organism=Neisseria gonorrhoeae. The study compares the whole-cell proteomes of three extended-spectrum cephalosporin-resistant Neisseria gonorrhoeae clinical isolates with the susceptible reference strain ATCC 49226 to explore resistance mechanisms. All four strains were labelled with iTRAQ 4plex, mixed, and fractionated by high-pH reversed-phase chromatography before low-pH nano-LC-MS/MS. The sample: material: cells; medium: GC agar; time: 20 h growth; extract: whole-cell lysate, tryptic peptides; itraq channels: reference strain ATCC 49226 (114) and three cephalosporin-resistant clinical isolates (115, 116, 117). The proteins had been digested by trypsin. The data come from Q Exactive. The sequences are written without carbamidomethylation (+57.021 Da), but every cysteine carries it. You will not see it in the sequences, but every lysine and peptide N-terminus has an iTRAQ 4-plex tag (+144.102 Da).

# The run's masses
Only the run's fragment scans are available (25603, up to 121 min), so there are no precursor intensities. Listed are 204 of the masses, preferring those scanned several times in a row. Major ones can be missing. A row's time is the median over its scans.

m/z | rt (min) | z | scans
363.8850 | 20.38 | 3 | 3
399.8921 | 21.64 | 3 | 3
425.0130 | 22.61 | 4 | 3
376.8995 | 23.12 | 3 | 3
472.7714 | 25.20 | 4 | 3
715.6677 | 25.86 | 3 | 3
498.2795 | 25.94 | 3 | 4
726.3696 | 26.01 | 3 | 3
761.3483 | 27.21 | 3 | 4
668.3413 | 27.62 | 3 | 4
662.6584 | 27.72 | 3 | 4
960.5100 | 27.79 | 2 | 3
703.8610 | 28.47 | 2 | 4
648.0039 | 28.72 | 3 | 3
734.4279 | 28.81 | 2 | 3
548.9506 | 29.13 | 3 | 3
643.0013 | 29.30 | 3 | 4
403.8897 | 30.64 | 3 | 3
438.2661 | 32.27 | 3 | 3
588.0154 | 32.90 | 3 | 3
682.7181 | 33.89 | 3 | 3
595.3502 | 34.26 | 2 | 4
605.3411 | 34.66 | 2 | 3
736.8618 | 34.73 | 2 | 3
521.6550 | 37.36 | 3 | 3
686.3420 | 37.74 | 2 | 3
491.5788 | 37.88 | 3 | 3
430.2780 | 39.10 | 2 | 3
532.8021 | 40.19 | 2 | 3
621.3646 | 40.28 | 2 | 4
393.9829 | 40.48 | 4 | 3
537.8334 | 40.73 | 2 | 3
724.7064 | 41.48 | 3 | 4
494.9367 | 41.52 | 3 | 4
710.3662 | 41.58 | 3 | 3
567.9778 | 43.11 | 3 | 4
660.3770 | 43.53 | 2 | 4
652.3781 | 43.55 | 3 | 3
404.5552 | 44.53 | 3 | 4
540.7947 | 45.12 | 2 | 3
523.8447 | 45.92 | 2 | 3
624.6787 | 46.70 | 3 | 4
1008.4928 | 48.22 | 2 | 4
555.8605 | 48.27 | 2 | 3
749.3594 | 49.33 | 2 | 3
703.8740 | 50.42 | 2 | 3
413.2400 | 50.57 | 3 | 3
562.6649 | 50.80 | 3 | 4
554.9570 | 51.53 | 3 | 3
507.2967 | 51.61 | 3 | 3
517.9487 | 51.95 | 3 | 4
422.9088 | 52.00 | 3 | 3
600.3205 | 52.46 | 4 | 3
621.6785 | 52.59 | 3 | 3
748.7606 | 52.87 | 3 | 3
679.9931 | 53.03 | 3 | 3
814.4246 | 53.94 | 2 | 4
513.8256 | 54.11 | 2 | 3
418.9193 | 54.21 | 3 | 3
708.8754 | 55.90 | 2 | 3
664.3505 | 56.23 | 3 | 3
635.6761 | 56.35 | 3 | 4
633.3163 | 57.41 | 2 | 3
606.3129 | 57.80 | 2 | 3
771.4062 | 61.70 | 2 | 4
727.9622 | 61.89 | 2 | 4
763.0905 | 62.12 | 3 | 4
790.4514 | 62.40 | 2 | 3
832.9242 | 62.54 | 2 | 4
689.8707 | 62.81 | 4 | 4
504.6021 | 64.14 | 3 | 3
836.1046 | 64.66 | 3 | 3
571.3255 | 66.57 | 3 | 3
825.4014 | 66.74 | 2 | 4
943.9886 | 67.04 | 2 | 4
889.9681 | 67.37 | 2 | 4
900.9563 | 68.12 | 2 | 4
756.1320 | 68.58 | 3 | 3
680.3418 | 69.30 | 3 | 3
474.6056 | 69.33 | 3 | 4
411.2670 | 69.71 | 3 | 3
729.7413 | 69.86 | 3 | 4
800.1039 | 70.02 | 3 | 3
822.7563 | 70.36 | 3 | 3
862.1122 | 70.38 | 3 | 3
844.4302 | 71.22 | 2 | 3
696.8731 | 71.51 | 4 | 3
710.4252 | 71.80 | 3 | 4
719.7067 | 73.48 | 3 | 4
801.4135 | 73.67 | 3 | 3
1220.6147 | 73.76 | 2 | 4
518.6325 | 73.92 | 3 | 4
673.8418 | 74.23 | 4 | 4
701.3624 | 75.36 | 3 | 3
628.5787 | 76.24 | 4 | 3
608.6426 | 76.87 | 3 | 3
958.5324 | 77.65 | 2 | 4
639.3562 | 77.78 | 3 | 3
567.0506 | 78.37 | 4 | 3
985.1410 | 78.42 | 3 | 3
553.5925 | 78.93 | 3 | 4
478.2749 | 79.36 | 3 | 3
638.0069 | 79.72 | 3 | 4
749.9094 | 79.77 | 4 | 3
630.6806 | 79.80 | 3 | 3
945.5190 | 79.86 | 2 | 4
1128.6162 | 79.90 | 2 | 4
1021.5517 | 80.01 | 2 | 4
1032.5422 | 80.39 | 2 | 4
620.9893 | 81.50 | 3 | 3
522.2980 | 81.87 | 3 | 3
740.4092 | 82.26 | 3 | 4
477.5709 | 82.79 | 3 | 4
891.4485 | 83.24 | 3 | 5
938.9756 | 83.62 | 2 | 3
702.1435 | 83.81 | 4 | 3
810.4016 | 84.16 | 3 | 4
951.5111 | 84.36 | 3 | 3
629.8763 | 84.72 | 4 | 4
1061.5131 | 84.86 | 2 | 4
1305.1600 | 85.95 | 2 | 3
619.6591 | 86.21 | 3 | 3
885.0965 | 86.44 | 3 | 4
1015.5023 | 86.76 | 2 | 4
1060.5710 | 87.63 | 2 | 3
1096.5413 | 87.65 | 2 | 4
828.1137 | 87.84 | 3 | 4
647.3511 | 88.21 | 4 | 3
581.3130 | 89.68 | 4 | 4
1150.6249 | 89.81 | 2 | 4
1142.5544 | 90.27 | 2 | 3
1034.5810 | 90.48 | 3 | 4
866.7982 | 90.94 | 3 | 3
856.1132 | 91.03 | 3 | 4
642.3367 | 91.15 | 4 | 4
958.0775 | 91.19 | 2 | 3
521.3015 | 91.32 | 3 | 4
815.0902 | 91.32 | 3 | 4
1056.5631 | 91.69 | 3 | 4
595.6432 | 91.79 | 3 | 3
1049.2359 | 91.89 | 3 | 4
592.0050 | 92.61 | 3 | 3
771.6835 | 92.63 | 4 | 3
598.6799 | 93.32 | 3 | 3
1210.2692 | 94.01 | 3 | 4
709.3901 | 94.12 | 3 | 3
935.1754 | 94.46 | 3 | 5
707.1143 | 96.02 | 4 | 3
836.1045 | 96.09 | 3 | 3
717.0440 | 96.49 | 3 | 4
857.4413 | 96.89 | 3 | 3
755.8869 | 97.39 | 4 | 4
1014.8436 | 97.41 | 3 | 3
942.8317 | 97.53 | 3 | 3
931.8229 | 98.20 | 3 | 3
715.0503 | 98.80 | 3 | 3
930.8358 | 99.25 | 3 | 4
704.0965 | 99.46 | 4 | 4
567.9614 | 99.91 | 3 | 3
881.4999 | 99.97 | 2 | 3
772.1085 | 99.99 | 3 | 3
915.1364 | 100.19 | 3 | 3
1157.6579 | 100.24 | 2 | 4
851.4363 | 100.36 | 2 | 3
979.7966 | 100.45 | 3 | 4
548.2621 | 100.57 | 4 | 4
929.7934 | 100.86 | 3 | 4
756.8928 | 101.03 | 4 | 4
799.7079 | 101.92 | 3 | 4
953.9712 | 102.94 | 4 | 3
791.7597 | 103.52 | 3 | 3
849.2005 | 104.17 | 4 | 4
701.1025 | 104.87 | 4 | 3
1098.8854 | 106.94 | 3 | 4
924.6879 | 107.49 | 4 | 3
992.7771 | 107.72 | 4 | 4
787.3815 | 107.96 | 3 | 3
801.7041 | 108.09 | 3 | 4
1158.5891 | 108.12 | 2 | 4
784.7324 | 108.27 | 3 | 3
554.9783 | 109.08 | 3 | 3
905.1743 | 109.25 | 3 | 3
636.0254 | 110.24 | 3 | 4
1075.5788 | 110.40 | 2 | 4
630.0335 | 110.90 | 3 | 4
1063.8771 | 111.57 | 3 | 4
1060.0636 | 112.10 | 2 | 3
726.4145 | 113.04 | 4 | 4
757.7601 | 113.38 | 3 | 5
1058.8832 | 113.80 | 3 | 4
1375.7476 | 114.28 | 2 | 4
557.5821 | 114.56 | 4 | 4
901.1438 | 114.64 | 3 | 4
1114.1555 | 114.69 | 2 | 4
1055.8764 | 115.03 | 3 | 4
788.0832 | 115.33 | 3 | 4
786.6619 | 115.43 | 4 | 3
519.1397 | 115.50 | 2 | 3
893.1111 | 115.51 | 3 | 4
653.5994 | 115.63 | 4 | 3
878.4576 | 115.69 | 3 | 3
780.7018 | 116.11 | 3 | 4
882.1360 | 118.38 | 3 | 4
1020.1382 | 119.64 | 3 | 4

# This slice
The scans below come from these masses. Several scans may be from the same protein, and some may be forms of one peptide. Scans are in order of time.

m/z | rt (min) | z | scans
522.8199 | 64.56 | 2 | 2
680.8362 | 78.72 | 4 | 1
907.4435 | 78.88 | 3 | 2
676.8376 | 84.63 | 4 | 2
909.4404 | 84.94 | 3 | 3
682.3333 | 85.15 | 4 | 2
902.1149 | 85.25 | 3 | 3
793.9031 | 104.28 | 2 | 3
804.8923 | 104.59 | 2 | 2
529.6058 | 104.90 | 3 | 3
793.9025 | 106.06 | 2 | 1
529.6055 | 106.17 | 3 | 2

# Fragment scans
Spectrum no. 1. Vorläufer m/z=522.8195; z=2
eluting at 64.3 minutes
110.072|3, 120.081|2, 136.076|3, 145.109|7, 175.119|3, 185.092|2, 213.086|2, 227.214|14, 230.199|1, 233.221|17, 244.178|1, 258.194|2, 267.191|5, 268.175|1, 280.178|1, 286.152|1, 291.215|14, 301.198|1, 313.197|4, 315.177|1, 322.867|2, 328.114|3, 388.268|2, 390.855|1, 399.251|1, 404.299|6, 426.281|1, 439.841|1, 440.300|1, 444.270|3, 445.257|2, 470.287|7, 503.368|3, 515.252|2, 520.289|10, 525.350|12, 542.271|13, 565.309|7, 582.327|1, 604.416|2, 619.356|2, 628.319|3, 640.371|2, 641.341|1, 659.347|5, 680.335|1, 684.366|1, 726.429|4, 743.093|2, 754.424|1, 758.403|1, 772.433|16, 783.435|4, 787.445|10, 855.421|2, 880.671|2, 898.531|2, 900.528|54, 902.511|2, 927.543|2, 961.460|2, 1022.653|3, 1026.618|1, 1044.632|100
Best hit: VGIEPGGK
Certainty: unlikely
Source protein: Cell division protein ZipA (ESCNG_90049, A0AB74ESB7), if the peptide is right
Fragment matches: whole tag 145.109 | b1 244.178 | y1 291.215 | b2 301.198 | b5 640.371 | y6-H2O 726.429 | b7 754.424 | y7-H2O 783.435 | precursor 1044.632

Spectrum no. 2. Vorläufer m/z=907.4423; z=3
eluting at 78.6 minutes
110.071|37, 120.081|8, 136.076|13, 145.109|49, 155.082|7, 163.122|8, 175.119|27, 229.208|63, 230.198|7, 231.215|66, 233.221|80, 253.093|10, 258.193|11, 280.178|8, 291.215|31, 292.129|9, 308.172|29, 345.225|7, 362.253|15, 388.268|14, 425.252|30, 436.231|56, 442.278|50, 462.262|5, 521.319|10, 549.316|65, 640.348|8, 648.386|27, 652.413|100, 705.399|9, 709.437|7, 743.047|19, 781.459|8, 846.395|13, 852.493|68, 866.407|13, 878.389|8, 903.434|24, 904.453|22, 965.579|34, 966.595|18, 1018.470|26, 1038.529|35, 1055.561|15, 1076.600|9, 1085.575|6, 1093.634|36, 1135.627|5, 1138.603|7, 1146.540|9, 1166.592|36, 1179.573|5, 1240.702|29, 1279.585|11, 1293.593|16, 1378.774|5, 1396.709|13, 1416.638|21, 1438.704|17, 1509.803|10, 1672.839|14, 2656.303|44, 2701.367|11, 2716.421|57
Best hit: YQIVGCTM(ox)DDHFQIAEPIPGIR
Certainty: probable
Source protein: Cell division protein ZipA (ESCNG_90049, A0AB74ESB7)
Fragment matches: Imm-H 110.071 | Imm-F 120.081 | Imm-Y 136.076 | whole tag 145.109 | int PG 155.082 | y1 175.119 | int DH 253.093 | a1 280.178 | b1 308.172 | y3 345.225 | y4-NH3 425.252 | b2 436.231 | y4 442.278 | a3 521.319 | b3 549.316 | b4 648.386 | y6 652.413 | b5 705.399 | y7 781.459 | y8 852.493 | b13(2+) 878.389 | y9 965.579 | y10-NH3 1076.600 | y10 1093.634 | y11 1240.702 | b11-CH4SO 1416.638

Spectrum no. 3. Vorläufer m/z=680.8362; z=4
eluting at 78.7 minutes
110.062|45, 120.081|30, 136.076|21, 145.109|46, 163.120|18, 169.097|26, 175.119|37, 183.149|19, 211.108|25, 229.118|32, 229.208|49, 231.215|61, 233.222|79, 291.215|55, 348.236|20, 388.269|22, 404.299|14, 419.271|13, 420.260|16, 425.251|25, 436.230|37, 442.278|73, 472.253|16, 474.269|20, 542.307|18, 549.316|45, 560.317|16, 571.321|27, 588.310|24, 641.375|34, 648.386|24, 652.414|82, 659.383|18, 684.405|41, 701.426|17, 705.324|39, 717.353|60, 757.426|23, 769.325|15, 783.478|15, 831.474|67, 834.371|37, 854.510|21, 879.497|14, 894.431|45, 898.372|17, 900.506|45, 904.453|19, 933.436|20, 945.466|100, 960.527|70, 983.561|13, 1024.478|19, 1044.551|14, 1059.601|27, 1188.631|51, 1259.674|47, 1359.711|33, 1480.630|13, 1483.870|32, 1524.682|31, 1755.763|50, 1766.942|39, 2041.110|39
The same neutral mass as scan 2, at another charge and at about the same time. Recurring here: that scan's b2, b3, b4, y1, y4 and y6.
Best hit: YQIVGCTM(ox)DDHFQIAEPIPGIR
Certainty: probable
Source protein: Cell division protein ZipA (ESCNG_90049, A0AB74ESB7)
Fragment matches: Imm-F 120.081 | Imm-Y 136.076 | whole tag 145.109 | y1 175.119 | y4-NH3 425.251 | b2 436.230 | y4 442.278 | b3 549.316 | b4 648.386 | y6 652.414 | b11 1480.630 | b13 1755.763
Likely interfering peptide: SLENELDVVEGM(ox)QFDR, 3+, precursor 680.99. Ions: b3 474.269 | b4 588.310 | b5 717.353 | y6 769.325 | y7 898.372 | b7 945.466

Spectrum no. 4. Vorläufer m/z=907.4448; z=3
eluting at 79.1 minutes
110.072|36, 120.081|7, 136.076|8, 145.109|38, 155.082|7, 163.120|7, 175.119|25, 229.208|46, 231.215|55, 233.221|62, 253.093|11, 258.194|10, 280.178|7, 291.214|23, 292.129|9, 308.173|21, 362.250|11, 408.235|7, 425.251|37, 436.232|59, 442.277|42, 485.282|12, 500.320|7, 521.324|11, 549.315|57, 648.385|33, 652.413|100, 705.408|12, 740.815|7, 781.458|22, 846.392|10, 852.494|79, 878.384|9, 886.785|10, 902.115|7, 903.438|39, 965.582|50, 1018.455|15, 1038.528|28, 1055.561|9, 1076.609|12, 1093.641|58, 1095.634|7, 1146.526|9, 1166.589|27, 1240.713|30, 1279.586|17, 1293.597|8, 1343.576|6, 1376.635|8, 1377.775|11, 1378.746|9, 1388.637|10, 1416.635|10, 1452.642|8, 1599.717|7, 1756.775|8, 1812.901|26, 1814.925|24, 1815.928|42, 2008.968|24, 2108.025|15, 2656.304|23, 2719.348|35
The same neutral mass as scan 3, at another charge and at about the same time. The peaks in common include scan 3's b2, b3, b4, y1, y4 and y6.
Best hit: YQIVGCTM(ox)DDHFQIAEPIPGIR
Certainty: confident
Source protein: Cell division protein ZipA (ESCNG_90049, A0AB74ESB7)
Fragment matches: Imm-H 110.072 | Imm-F 120.081 | Imm-Y 136.076 | whole tag 145.109 | int PG 155.082 | y1 175.119 | int DH 253.093 | a1 280.178 | b1 308.173 | a2 408.235 | y4-NH3 425.251 | b2 436.232 | y4 442.277 | a3 521.324 | b3 549.315 | b4 648.385 | y6 652.413 | b5 705.408 | b11(2+) 740.815 | y7 781.458 | y8 852.494 | b13(2+) 878.384 | y9 965.582 | y10-NH3 1076.609 | y10 1093.641 | y11 1240.713 | b10 1343.576 | y12 1377.775 | b11-CH4SO 1416.635 | y18-CH4SO 2008.968 | y19-CH4SO 2108.025

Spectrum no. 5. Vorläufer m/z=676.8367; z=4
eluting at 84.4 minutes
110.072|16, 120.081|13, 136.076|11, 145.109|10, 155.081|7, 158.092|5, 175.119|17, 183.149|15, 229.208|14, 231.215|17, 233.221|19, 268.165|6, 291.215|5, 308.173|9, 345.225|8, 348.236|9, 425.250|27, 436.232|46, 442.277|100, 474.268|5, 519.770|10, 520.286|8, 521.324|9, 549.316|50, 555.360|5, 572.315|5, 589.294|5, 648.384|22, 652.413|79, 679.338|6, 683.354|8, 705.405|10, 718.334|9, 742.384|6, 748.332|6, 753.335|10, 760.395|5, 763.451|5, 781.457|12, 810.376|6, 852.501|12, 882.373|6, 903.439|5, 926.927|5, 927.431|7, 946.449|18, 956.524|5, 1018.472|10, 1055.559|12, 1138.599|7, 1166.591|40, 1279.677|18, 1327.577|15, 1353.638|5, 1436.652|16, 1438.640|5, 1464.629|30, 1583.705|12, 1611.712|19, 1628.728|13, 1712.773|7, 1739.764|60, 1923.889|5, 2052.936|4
Compared with scan 2, the neutral mass is about 15.99 Da lighter. Shared peaks include that scan's b4, b5, y1, y3, y4, y6, y7 and y8.
Best hit: YQIVGCTMDDHFQIAEPIPGIR
Certainty: confident
Source protein: Cell division protein ZipA (ESCNG_90049, A0AB74ESB7)
Fragment matches: Imm-H 110.072 | Imm-F 120.081 | Imm-Y 136.076 | whole tag 145.109 | int PG 155.081 | y1-NH3 158.092 | y1 175.119 | int IPG 268.165 | b1 308.173 | y3 345.225 | y4-NH3 425.250 | b2 436.232 | y4 442.277 | a3 521.324 | b3 549.316 | y5 555.360 | b4 648.384 | y6 652.413 | b5 705.405 | y7-H2O 763.451 | y7 781.457 | y8 852.501 | b14(2+) 926.927 | b14(2+) iso1 927.431 | b10 1327.577 | b11 1464.629 | a12 1583.705 | b12 1611.712 | b13 1739.764 | b15 1923.889 | b16 2052.936

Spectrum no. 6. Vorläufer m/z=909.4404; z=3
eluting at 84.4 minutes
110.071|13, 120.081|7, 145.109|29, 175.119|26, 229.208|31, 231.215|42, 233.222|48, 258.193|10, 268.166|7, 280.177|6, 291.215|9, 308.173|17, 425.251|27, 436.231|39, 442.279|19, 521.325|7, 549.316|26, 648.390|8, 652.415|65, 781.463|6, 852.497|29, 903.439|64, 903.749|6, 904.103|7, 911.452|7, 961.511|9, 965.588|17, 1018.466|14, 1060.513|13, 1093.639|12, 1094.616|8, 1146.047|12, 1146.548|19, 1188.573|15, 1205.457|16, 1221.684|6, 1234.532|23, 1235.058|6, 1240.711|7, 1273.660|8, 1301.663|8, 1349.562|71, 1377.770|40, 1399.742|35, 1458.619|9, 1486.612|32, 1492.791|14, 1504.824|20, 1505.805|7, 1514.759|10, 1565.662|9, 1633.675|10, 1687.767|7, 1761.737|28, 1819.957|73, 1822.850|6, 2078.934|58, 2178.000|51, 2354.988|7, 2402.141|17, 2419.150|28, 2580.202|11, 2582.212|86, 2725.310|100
Relative to scan 5, this peptide measures about 21.98 Da heavier. The peaks in common include scan 5's b2, b3, b4, y1, y4, y6, y7 and y8. Moved by the same mass: that scan's b10 to 1349.562, b11 to 1486.612, b12 to 1633.675, b13 to 1761.737.
Best hit: YQIVGCTMDDHFQIAEPIPGIR, carrying a sodium ion in place of a proton (+21.982 Da) at an undetermined site
Certainty: probable
Source protein: Cell division protein ZipA (ESCNG_90049, A0AB74ESB7)
Fragment matches: Imm-H 110.071 | Imm-F 120.081 | whole tag 145.109 | y1 175.119 | int IPG 268.166 | a1 280.177 | b1 308.173 | y4-NH3 425.251 | b2 436.231 | y4 442.279 | a3 521.325 | b3 549.316 | b4 648.390 | y6 652.415 | y7 781.463 | y8 852.497 | precursor-H2O(3+) 903.439 | y9 965.588 | y10 1093.639 | y20(2+) 1146.047 | y20(2+) iso1 1146.548 | b9 1234.532 | y11 1240.711 | b10 1349.562 | y12 1377.770 | a11 1458.619 | b11 1486.612 | y13 1492.791 | b12 1633.675 | b13 1761.737 | y18 2078.934 | y19 2178.000 | y21-NH3 2402.141 | y21 2419.150

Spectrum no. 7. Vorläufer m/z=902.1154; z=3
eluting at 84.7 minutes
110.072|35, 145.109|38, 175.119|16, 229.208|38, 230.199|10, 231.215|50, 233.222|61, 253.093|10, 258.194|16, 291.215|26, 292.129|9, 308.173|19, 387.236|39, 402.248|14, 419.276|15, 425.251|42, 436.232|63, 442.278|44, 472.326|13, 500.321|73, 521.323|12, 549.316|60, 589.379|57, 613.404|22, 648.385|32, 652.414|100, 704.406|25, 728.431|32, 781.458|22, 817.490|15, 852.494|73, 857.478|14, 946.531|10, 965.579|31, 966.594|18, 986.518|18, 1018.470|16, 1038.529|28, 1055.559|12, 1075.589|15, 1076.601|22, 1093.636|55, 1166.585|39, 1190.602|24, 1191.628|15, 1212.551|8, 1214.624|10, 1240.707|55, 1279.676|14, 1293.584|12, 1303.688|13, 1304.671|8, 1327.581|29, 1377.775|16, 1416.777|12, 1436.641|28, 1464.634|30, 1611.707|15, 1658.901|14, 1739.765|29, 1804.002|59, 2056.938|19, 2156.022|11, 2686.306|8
The same neutral mass as scan 5, in a different charge state and at about the same time. Recurring here: scan 5's b11, b12, b13, y1, y4, y6, y7 and y8.
Best hit: YQIVGCTMDDHFQIAEPIPGIR
Certainty: confident
Source protein: Cell division protein ZipA (ESCNG_90049, A0AB74ESB7)
Fragment matches: Imm-H 110.072 | whole tag 145.109 | y1 175.119 | int DH 253.093 | b1 308.173 | y4-NH3 425.251 | b2 436.232 | y4 442.278 | a3 521.323 | b3 549.316 | b4 648.385 | y6 652.414 | y7 781.458 | y8 852.494 | y9 965.579 | y10-NH3 1076.601 | y10 1093.636 | b9 1212.551 | y11 1240.707 | b10 1327.581 | y12 1377.775 | a11 1436.641 | b11 1464.634 | b12 1611.707 | b13 1739.765 | y19 2156.022
Likely interfering peptide: LELIDEEIDGLQK, 2+, precursor 902.00. Ions: y1 291.215 | b2 387.236 | y2 419.276 | b3 500.321 | y4 589.379 | b4 613.404 | y5 704.406 | b5 728.431 | y6 817.490 | b6 857.478 | y7 946.531 | b7 986.518 | y9 1190.602 | b9 1214.624 | y10 1303.688 | y11 1416.777

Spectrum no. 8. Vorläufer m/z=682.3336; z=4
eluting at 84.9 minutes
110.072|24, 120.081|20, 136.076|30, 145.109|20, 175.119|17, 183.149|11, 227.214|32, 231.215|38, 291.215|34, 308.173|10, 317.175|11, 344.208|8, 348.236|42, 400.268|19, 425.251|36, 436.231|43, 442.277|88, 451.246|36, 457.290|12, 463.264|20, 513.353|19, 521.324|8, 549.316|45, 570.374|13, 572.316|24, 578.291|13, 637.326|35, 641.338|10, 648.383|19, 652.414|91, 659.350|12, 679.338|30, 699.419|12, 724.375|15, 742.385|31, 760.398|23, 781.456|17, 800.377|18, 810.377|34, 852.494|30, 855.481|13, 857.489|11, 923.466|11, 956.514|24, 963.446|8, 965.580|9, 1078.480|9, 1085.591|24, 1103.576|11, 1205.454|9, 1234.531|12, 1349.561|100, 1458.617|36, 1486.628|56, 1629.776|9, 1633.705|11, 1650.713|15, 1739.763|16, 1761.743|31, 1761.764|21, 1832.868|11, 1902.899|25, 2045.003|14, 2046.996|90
The same neutral mass as scan 6, at another charge and at about the same time. Shared peaks include scan 6's b11, b13, y1, y4, y6, y7, y8 and y9.
Best hit: YQIVGCTMDDHFQIAEPIPGIR with a sodium ion in place of a proton (+21.982 Da) (unlocalised)
Certainty: probable
Source protein: Cell division protein ZipA (ESCNG_90049, A0AB74ESB7)
Fragment matches: Imm-H 110.072 | Imm-F 120.081 | Imm-Y 136.076 | whole tag 145.109 | y1 175.119 | b1 308.173 | y4-NH3 425.251 | b2 436.231 | y4 442.277 | a3 521.324 | b3 549.316 | b4 648.383 | y6 652.414 | y7 781.456 | y8 852.494 | y9 965.580 | b9 1234.531 | b10 1349.561 | a11 1458.617 | b11 1486.628 | b13 1761.743

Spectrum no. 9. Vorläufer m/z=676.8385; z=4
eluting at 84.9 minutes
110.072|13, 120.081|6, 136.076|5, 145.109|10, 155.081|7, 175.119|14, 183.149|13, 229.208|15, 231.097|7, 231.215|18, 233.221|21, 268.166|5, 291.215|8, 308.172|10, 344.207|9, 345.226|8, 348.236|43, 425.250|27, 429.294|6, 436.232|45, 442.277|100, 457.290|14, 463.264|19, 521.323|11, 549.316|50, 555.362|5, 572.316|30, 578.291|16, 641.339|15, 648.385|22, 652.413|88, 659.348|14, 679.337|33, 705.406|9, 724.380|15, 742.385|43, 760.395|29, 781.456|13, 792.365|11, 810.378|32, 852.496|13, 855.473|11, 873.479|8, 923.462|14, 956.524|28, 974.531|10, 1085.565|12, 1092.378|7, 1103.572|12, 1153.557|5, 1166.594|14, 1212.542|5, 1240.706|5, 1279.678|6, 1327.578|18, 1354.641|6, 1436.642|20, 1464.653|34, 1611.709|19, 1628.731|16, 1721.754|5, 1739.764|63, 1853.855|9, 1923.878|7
Same neutral mass as scan 7, at another charge and at about the same time. Recurring here: that scan's b12, b13, y1, y4, y6, y7, y8 and y11.
Best hit: YQIVGCTMDDHFQIAEPIPGIR
Certainty: confident
Source protein: Cell division protein ZipA (ESCNG_90049, A0AB74ESB7)
Fragment matches: Imm-H 110.072 | Imm-F 120.081 | Imm-Y 136.076 | whole tag 145.109 | int PG 155.081 | y1 175.119 | int IPG 268.166 | b1 308.172 | y3 345.226 | y4-NH3 425.250 | b2 436.232 | y4 442.277 | a3 521.323 | b3 549.316 | y5 555.362 | b4 648.385 | y6 652.413 | b5 705.406 | y7 781.456 | y8 852.496 | b9 1212.542 | y11 1240.706 | b10 1327.578 | b12 1611.709 | b13-H2O 1721.754 | b13 1739.764 | b15 1923.878

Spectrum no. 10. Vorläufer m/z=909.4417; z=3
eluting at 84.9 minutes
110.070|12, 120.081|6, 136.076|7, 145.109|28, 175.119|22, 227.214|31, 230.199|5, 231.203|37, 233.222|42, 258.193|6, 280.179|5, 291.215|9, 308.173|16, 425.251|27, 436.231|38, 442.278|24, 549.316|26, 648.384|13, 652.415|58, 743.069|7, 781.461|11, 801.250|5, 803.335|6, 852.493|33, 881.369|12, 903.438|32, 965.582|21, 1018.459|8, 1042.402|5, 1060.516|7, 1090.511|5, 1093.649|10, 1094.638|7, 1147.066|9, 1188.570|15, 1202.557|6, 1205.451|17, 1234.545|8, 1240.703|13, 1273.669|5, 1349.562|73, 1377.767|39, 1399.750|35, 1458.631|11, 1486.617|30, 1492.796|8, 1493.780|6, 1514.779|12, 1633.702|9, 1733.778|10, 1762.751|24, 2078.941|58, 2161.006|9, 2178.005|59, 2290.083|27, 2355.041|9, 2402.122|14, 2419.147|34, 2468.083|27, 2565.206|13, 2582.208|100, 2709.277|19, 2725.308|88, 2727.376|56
The same neutral mass as scan 8, at another charge and at about the same time. Recurring here: scan 8's b10, b11, y1, y4, y6, y7, y8 and y9.
Best hit: YQIVGCTMDDHFQIAEPIPGIR, carrying a sodium ion in place of a proton (+21.982 Da) at an undetermined site
Certainty: probable
Source protein: Cell division protein ZipA (ESCNG_90049, A0AB74ESB7)
Fragment matches: Imm-H 110.070 | Imm-F 120.081 | Imm-Y 136.076 | whole tag 145.109 | y1 175.119 | a1 280.179 | b1 308.173 | y4-NH3 425.251 | b2 436.231 | y4 442.278 | b3 549.316 | b4 648.384 | y6 652.415 | y7 781.461 | y8 852.493 | b13(2+) 881.369 | precursor-H2O(3+) 903.438 | y9 965.582 | y10 1093.649 | b9 1234.545 | y11 1240.703 | b10 1349.562 | y12 1377.767 | a11 1458.631 | b11 1486.617 | y13 1492.796 | b12 1633.702 | y18 2078.941 | y19-NH3 2161.006 | y19 2178.005 | y21-NH3 2402.122 | y21 2419.147

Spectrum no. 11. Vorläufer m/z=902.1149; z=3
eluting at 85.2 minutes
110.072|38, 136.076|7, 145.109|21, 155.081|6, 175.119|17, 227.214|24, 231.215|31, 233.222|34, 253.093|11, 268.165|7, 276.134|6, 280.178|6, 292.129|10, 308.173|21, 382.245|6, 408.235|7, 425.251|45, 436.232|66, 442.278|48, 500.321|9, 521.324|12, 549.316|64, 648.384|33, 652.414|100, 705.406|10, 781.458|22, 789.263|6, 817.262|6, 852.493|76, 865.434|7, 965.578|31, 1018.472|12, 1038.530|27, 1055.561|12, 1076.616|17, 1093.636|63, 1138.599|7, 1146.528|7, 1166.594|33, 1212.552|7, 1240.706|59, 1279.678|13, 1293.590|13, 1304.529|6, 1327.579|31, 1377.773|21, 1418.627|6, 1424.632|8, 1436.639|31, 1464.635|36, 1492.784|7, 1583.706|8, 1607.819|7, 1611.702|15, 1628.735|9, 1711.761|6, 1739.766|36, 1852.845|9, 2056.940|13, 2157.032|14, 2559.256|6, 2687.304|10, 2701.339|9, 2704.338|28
The same precursor as scan 7. Shared peaks include that scan's y4, y6, y7, y8, y9, y10, y11 and y12.
Best hit: YQIVGCTMDDHFQIAEPIPGIR
Certainty: confident
Source protein: Cell division protein ZipA (ESCNG_90049, A0AB74ESB7)
Fragment matches: Imm-H 110.072 | Imm-Y 136.076 | whole tag 145.109 | int PG 155.081 | y1 175.119 | int DH 253.093 | int IPG 268.165 | int FQ 276.134 | a1 280.178 | b1 308.173 | a2 408.235 | y4-NH3 425.251 | b2 436.232 | y4 442.278 | a3 521.324 | b3 549.316 | b4 648.384 | y6 652.414 | b5 705.406 | y7 781.458 | y8 852.493 | b6 865.434 | y9 965.578 | y10-NH3 1076.616 | y10 1093.636 | b9 1212.552 | y11 1240.706 | b10 1327.579 | y12 1377.773 | a11 1436.639 | b11 1464.635 | y13 1492.784 | a12 1583.706 | y14 1607.819 | b12 1611.702 | a13 1711.761 | b13 1739.766 | b14 1852.845 | precursor 2704.338

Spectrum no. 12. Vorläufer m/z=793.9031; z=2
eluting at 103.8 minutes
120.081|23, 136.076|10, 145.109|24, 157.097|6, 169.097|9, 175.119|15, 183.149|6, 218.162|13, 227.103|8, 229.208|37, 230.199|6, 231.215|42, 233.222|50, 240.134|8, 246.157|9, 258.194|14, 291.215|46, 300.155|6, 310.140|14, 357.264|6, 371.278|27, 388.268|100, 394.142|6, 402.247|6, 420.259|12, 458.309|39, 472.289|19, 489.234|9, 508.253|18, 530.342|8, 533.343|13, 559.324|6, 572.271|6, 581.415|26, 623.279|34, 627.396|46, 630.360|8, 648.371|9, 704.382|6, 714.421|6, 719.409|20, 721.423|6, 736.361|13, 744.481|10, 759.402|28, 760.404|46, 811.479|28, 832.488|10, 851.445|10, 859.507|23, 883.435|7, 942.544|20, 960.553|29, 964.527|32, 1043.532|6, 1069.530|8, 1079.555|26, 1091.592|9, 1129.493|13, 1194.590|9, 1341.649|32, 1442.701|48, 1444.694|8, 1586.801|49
Best hit: TFDDLFMDLAVR
Certainty: confident
Source protein: Cell division protein ZipA (ESCNG_90049, A0AB74ESB7)
Fragment matches: Imm-F 120.081 | whole tag 145.109 | y1 175.119 | a1 218.162 | b1 246.157 | int DLA 300.155 | int FMD 394.142 | y4 458.309 | b3 508.253 | b4 623.279 | y6 704.382 | b5 736.361 | y7 851.445 | b6 883.435 | y8 964.527 | y9 1079.555 | b8 1129.493 | y10 1194.590 | y11 1341.649 | precursor 1586.801

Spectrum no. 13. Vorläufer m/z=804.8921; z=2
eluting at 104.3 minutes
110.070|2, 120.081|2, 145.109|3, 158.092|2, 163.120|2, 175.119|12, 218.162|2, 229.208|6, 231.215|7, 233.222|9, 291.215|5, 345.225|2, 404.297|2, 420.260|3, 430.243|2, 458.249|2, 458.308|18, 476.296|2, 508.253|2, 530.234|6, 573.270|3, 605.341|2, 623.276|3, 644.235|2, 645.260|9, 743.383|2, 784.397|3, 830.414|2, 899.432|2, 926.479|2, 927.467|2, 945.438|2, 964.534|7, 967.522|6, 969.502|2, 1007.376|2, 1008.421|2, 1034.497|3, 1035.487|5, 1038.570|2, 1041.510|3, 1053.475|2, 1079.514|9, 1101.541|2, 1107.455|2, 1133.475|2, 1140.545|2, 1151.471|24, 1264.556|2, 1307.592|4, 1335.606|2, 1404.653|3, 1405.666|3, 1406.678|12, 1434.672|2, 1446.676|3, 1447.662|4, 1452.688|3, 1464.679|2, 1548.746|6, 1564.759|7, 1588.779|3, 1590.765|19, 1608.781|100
Against scan 12, the neutral mass is about 21.98 Da heavier. Recurring here: that scan's b3, y1, y4 and y8. Shifted by that mass: scan 12's b4 to 645.260, b8 to 1151.471, y9 to 1101.541.
Best hit: TFDDLFMDLAVR, carrying a sodium ion in place of a proton (+21.982 Da) at an undetermined site
Certainty: probable
Source protein: Cell division protein ZipA (ESCNG_90049, A0AB74ESB7)
Fragment matches: Imm-F 120.081 | whole tag 145.109 | y1-NH3 158.092 | y1 175.119 | a1 218.162 | y3 345.225 | y4 458.308 | b3 508.253 | b4 645.260 | y8 964.534 | y9 1101.541 | b8-H2O 1133.475 | b8 1151.471 | b9 1264.556 | b10 1335.606 | a11 1406.678 | b11 1434.672 | precursor 1608.781

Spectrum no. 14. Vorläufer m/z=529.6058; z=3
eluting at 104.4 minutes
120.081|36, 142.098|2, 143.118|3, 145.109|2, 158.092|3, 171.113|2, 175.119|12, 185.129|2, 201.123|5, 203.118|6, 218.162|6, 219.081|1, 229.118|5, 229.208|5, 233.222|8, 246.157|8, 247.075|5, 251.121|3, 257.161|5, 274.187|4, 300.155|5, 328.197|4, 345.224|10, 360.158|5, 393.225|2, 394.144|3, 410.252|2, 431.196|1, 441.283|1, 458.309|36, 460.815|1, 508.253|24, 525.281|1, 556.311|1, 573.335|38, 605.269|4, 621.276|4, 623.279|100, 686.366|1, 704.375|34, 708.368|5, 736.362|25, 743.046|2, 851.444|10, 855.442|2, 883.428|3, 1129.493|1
Same neutral mass as scan 12, in a different charge state. The peaks in common include that scan's b4, b5, b6, b8, y1, y4, y6 and y7.
Best hit: TFDDLFMDLAVR
Certainty: confident
Source protein: Cell division protein ZipA (ESCNG_90049, A0AB74ESB7)
Fragment matches: Imm-F 120.081 | int AV-CO 143.118 | whole tag 145.109 | y1-NH3 158.092 | int AV 171.113 | y1 175.119 | int LA 185.129 | int DL-CO 201.123 | a1 218.162 | int MD-CO 219.081 | int DL 229.118 | b1 246.157 | int MD 247.075 | y2-NH3 257.161 | y2 274.187 | int DLA 300.155 | y3-NH3 328.197 | y3 345.224 | int MDL 360.158 | b2 393.225 | int FMD 394.144 | int MDLA 431.196 | y4-NH3 441.283 | y4 458.309 | b3 508.253 | y5-NH3 556.311 | y5 573.335 | b4-H2O 605.269 | b4 623.279 | y6-H2O 686.366 | y6 704.375 | a5 708.368 | b5 736.362 | y7 851.444 | a6 855.442 | b6 883.428 | b8 1129.493

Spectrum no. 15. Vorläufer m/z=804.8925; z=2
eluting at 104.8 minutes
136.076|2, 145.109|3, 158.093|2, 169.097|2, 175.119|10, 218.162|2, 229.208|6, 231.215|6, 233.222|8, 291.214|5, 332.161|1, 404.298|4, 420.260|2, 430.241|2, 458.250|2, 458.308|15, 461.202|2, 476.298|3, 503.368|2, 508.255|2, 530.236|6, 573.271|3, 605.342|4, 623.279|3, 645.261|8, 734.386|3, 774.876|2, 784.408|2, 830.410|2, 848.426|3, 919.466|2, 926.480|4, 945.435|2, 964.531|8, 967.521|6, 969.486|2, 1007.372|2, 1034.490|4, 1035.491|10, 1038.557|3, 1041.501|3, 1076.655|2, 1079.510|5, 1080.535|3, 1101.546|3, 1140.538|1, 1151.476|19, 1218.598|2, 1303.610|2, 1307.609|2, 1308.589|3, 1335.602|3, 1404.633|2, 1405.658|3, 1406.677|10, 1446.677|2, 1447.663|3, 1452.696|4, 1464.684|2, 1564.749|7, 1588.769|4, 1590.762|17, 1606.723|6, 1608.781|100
Best hit: TFDDLFMDLAVR, carrying a sodium ion in place of a proton (+21.982 Da) at an undetermined site
Certainty: possible
Source protein: Cell division protein ZipA (ESCNG_90049, A0AB74ESB7), if the peptide is right
Fragment matches: whole tag 145.109 | y1-NH3 158.093 | y1 175.119 | a1 218.162 | y4 458.308 | b3 508.255 | b4 623.279 | y8-NH3 969.486 | y9 1101.546 | b8 1151.476 | a10 1307.609 | b10 1335.602 | precursor 1608.781

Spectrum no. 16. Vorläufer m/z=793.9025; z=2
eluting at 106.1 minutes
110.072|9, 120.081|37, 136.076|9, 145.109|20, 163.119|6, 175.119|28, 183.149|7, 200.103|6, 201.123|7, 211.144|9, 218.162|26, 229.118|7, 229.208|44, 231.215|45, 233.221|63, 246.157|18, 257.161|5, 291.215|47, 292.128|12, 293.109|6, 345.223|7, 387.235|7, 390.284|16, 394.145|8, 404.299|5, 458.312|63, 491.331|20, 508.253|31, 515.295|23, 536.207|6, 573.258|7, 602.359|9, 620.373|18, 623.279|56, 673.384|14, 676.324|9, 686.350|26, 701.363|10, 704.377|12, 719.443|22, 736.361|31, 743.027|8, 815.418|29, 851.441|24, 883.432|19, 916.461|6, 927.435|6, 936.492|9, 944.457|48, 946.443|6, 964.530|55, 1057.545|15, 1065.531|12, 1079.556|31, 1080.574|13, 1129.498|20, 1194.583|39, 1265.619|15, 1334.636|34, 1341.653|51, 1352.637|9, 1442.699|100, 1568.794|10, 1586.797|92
Same precursor as scan 12, but 2 min later. Recurring here: scan 12's y1, y4, y6, y7, y8, y9, y10 and y11.
Best hit: TFDDLFMDLAVR
Certainty: confident
Source protein: Cell division protein ZipA (ESCNG_90049, A0AB74ESB7)
Fragment matches: Imm-F 120.081 | whole tag 145.109 | y1 175.119 | a1 218.162 | b1 246.157 | y2-NH3 257.161 | y3 345.223 | int FMD 394.145 | y4 458.312 | b3 508.253 | b4 623.279 | y6 704.377 | b5 736.361 | y7 851.441 | b6 883.432 | y8 964.530 | y9 1079.556 | b8 1129.498 | y10 1194.583 | y11 1341.653 | precursor 1586.797

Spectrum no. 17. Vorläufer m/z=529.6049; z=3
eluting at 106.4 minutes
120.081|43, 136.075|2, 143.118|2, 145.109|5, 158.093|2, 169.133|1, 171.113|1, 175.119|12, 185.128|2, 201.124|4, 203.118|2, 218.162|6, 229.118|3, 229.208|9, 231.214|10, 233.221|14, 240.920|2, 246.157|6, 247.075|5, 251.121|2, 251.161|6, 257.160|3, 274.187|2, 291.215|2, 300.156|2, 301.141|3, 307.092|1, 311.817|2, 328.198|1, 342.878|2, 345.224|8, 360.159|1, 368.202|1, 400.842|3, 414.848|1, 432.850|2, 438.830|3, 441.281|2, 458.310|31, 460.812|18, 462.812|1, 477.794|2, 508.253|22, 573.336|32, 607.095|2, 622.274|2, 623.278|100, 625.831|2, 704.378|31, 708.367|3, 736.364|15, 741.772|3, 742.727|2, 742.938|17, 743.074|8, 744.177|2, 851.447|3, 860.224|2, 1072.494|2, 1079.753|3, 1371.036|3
Same neutral mass as scan 12, in a different charge state, but 3 min later. The peaks in common include scan 12's b1, b3, b4, b5, y1, y4, y6 and y7.
Best hit: TFDDLFMDLAVR
Certainty: confident
Source protein: Cell division protein ZipA (ESCNG_90049, A0AB74ESB7)
Fragment matches: Imm-F 120.081 | int AV-CO 143.118 | whole tag 145.109 | y1-NH3 158.093 | int AV 171.113 | y1 175.119 | int LA 185.128 | int DL-CO 201.124 | a1 218.162 | int DL 229.118 | b1 246.157 | int MD 247.075 | y2-NH3 257.160 | y2 274.187 | int DLA 300.156 | y3-NH3 328.198 | y3 345.224 | int MDL 360.159 | y4-NH3 441.281 | y4 458.310 | b3 508.253 | y5 573.336 | b4 623.278 | y6 704.378 | a5 708.367 | b5 736.364 | y7 851.447

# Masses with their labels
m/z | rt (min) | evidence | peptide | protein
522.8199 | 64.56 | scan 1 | VGIEPGGK (only a guess) | Cell division protein ZipA (A0AB74ESB7), if the peptide is right
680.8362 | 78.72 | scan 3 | YQIVGCTM(ox)DDHFQIAEPIPGIR | Cell division protein ZipA (A0AB74ESB7)
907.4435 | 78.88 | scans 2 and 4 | YQIVGCTM(ox)DDHFQIAEPIPGIR | Cell division protein ZipA (A0AB74ESB7)
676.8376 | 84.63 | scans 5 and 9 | YQIVGCTMDDHFQIAEPIPGIR | Cell division protein ZipA (A0AB74ESB7)
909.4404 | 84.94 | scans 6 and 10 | YQIVGCTMDDHFQIAEPIPGIR and a sodium ion in place of a proton (+21.982 Da), position not fixed by the fragments | Cell division protein ZipA (A0AB74ESB7)
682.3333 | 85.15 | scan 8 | YQIVGCTMDDHFQIAEPIPGIR, carrying a sodium ion in place of a proton (+21.982 Da) at an undetermined site | Cell division protein ZipA (A0AB74ESB7)
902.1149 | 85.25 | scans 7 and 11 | YQIVGCTMDDHFQIAEPIPGIR | Cell division protein ZipA (A0AB74ESB7)
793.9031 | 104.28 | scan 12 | TFDDLFMDLAVR | Cell division protein ZipA (A0AB74ESB7)
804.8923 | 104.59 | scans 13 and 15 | TFDDLFMDLAVR + a sodium ion in place of a proton (+21.982 Da) (site open) | Cell division protein ZipA (A0AB74ESB7)
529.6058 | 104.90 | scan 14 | TFDDLFMDLAVR | Cell division protein ZipA (A0AB74ESB7)
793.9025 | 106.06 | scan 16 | TFDDLFMDLAVR | Cell division protein ZipA (A0AB74ESB7)
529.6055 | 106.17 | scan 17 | TFDDLFMDLAVR | Cell division protein ZipA (A0AB74ESB7)

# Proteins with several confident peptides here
- Scans 2, 3, 4, 5, 6, 7, 8, 9, 10, 11, 12, 13, 14, 16 and 17: 2 peptides of Cell division protein ZipA (ESCNG_90049, A0AB74ESB7). These scans cover residues 199-220 and 367-378 of its 431 residues. Scans 1 and 15 may belong here too.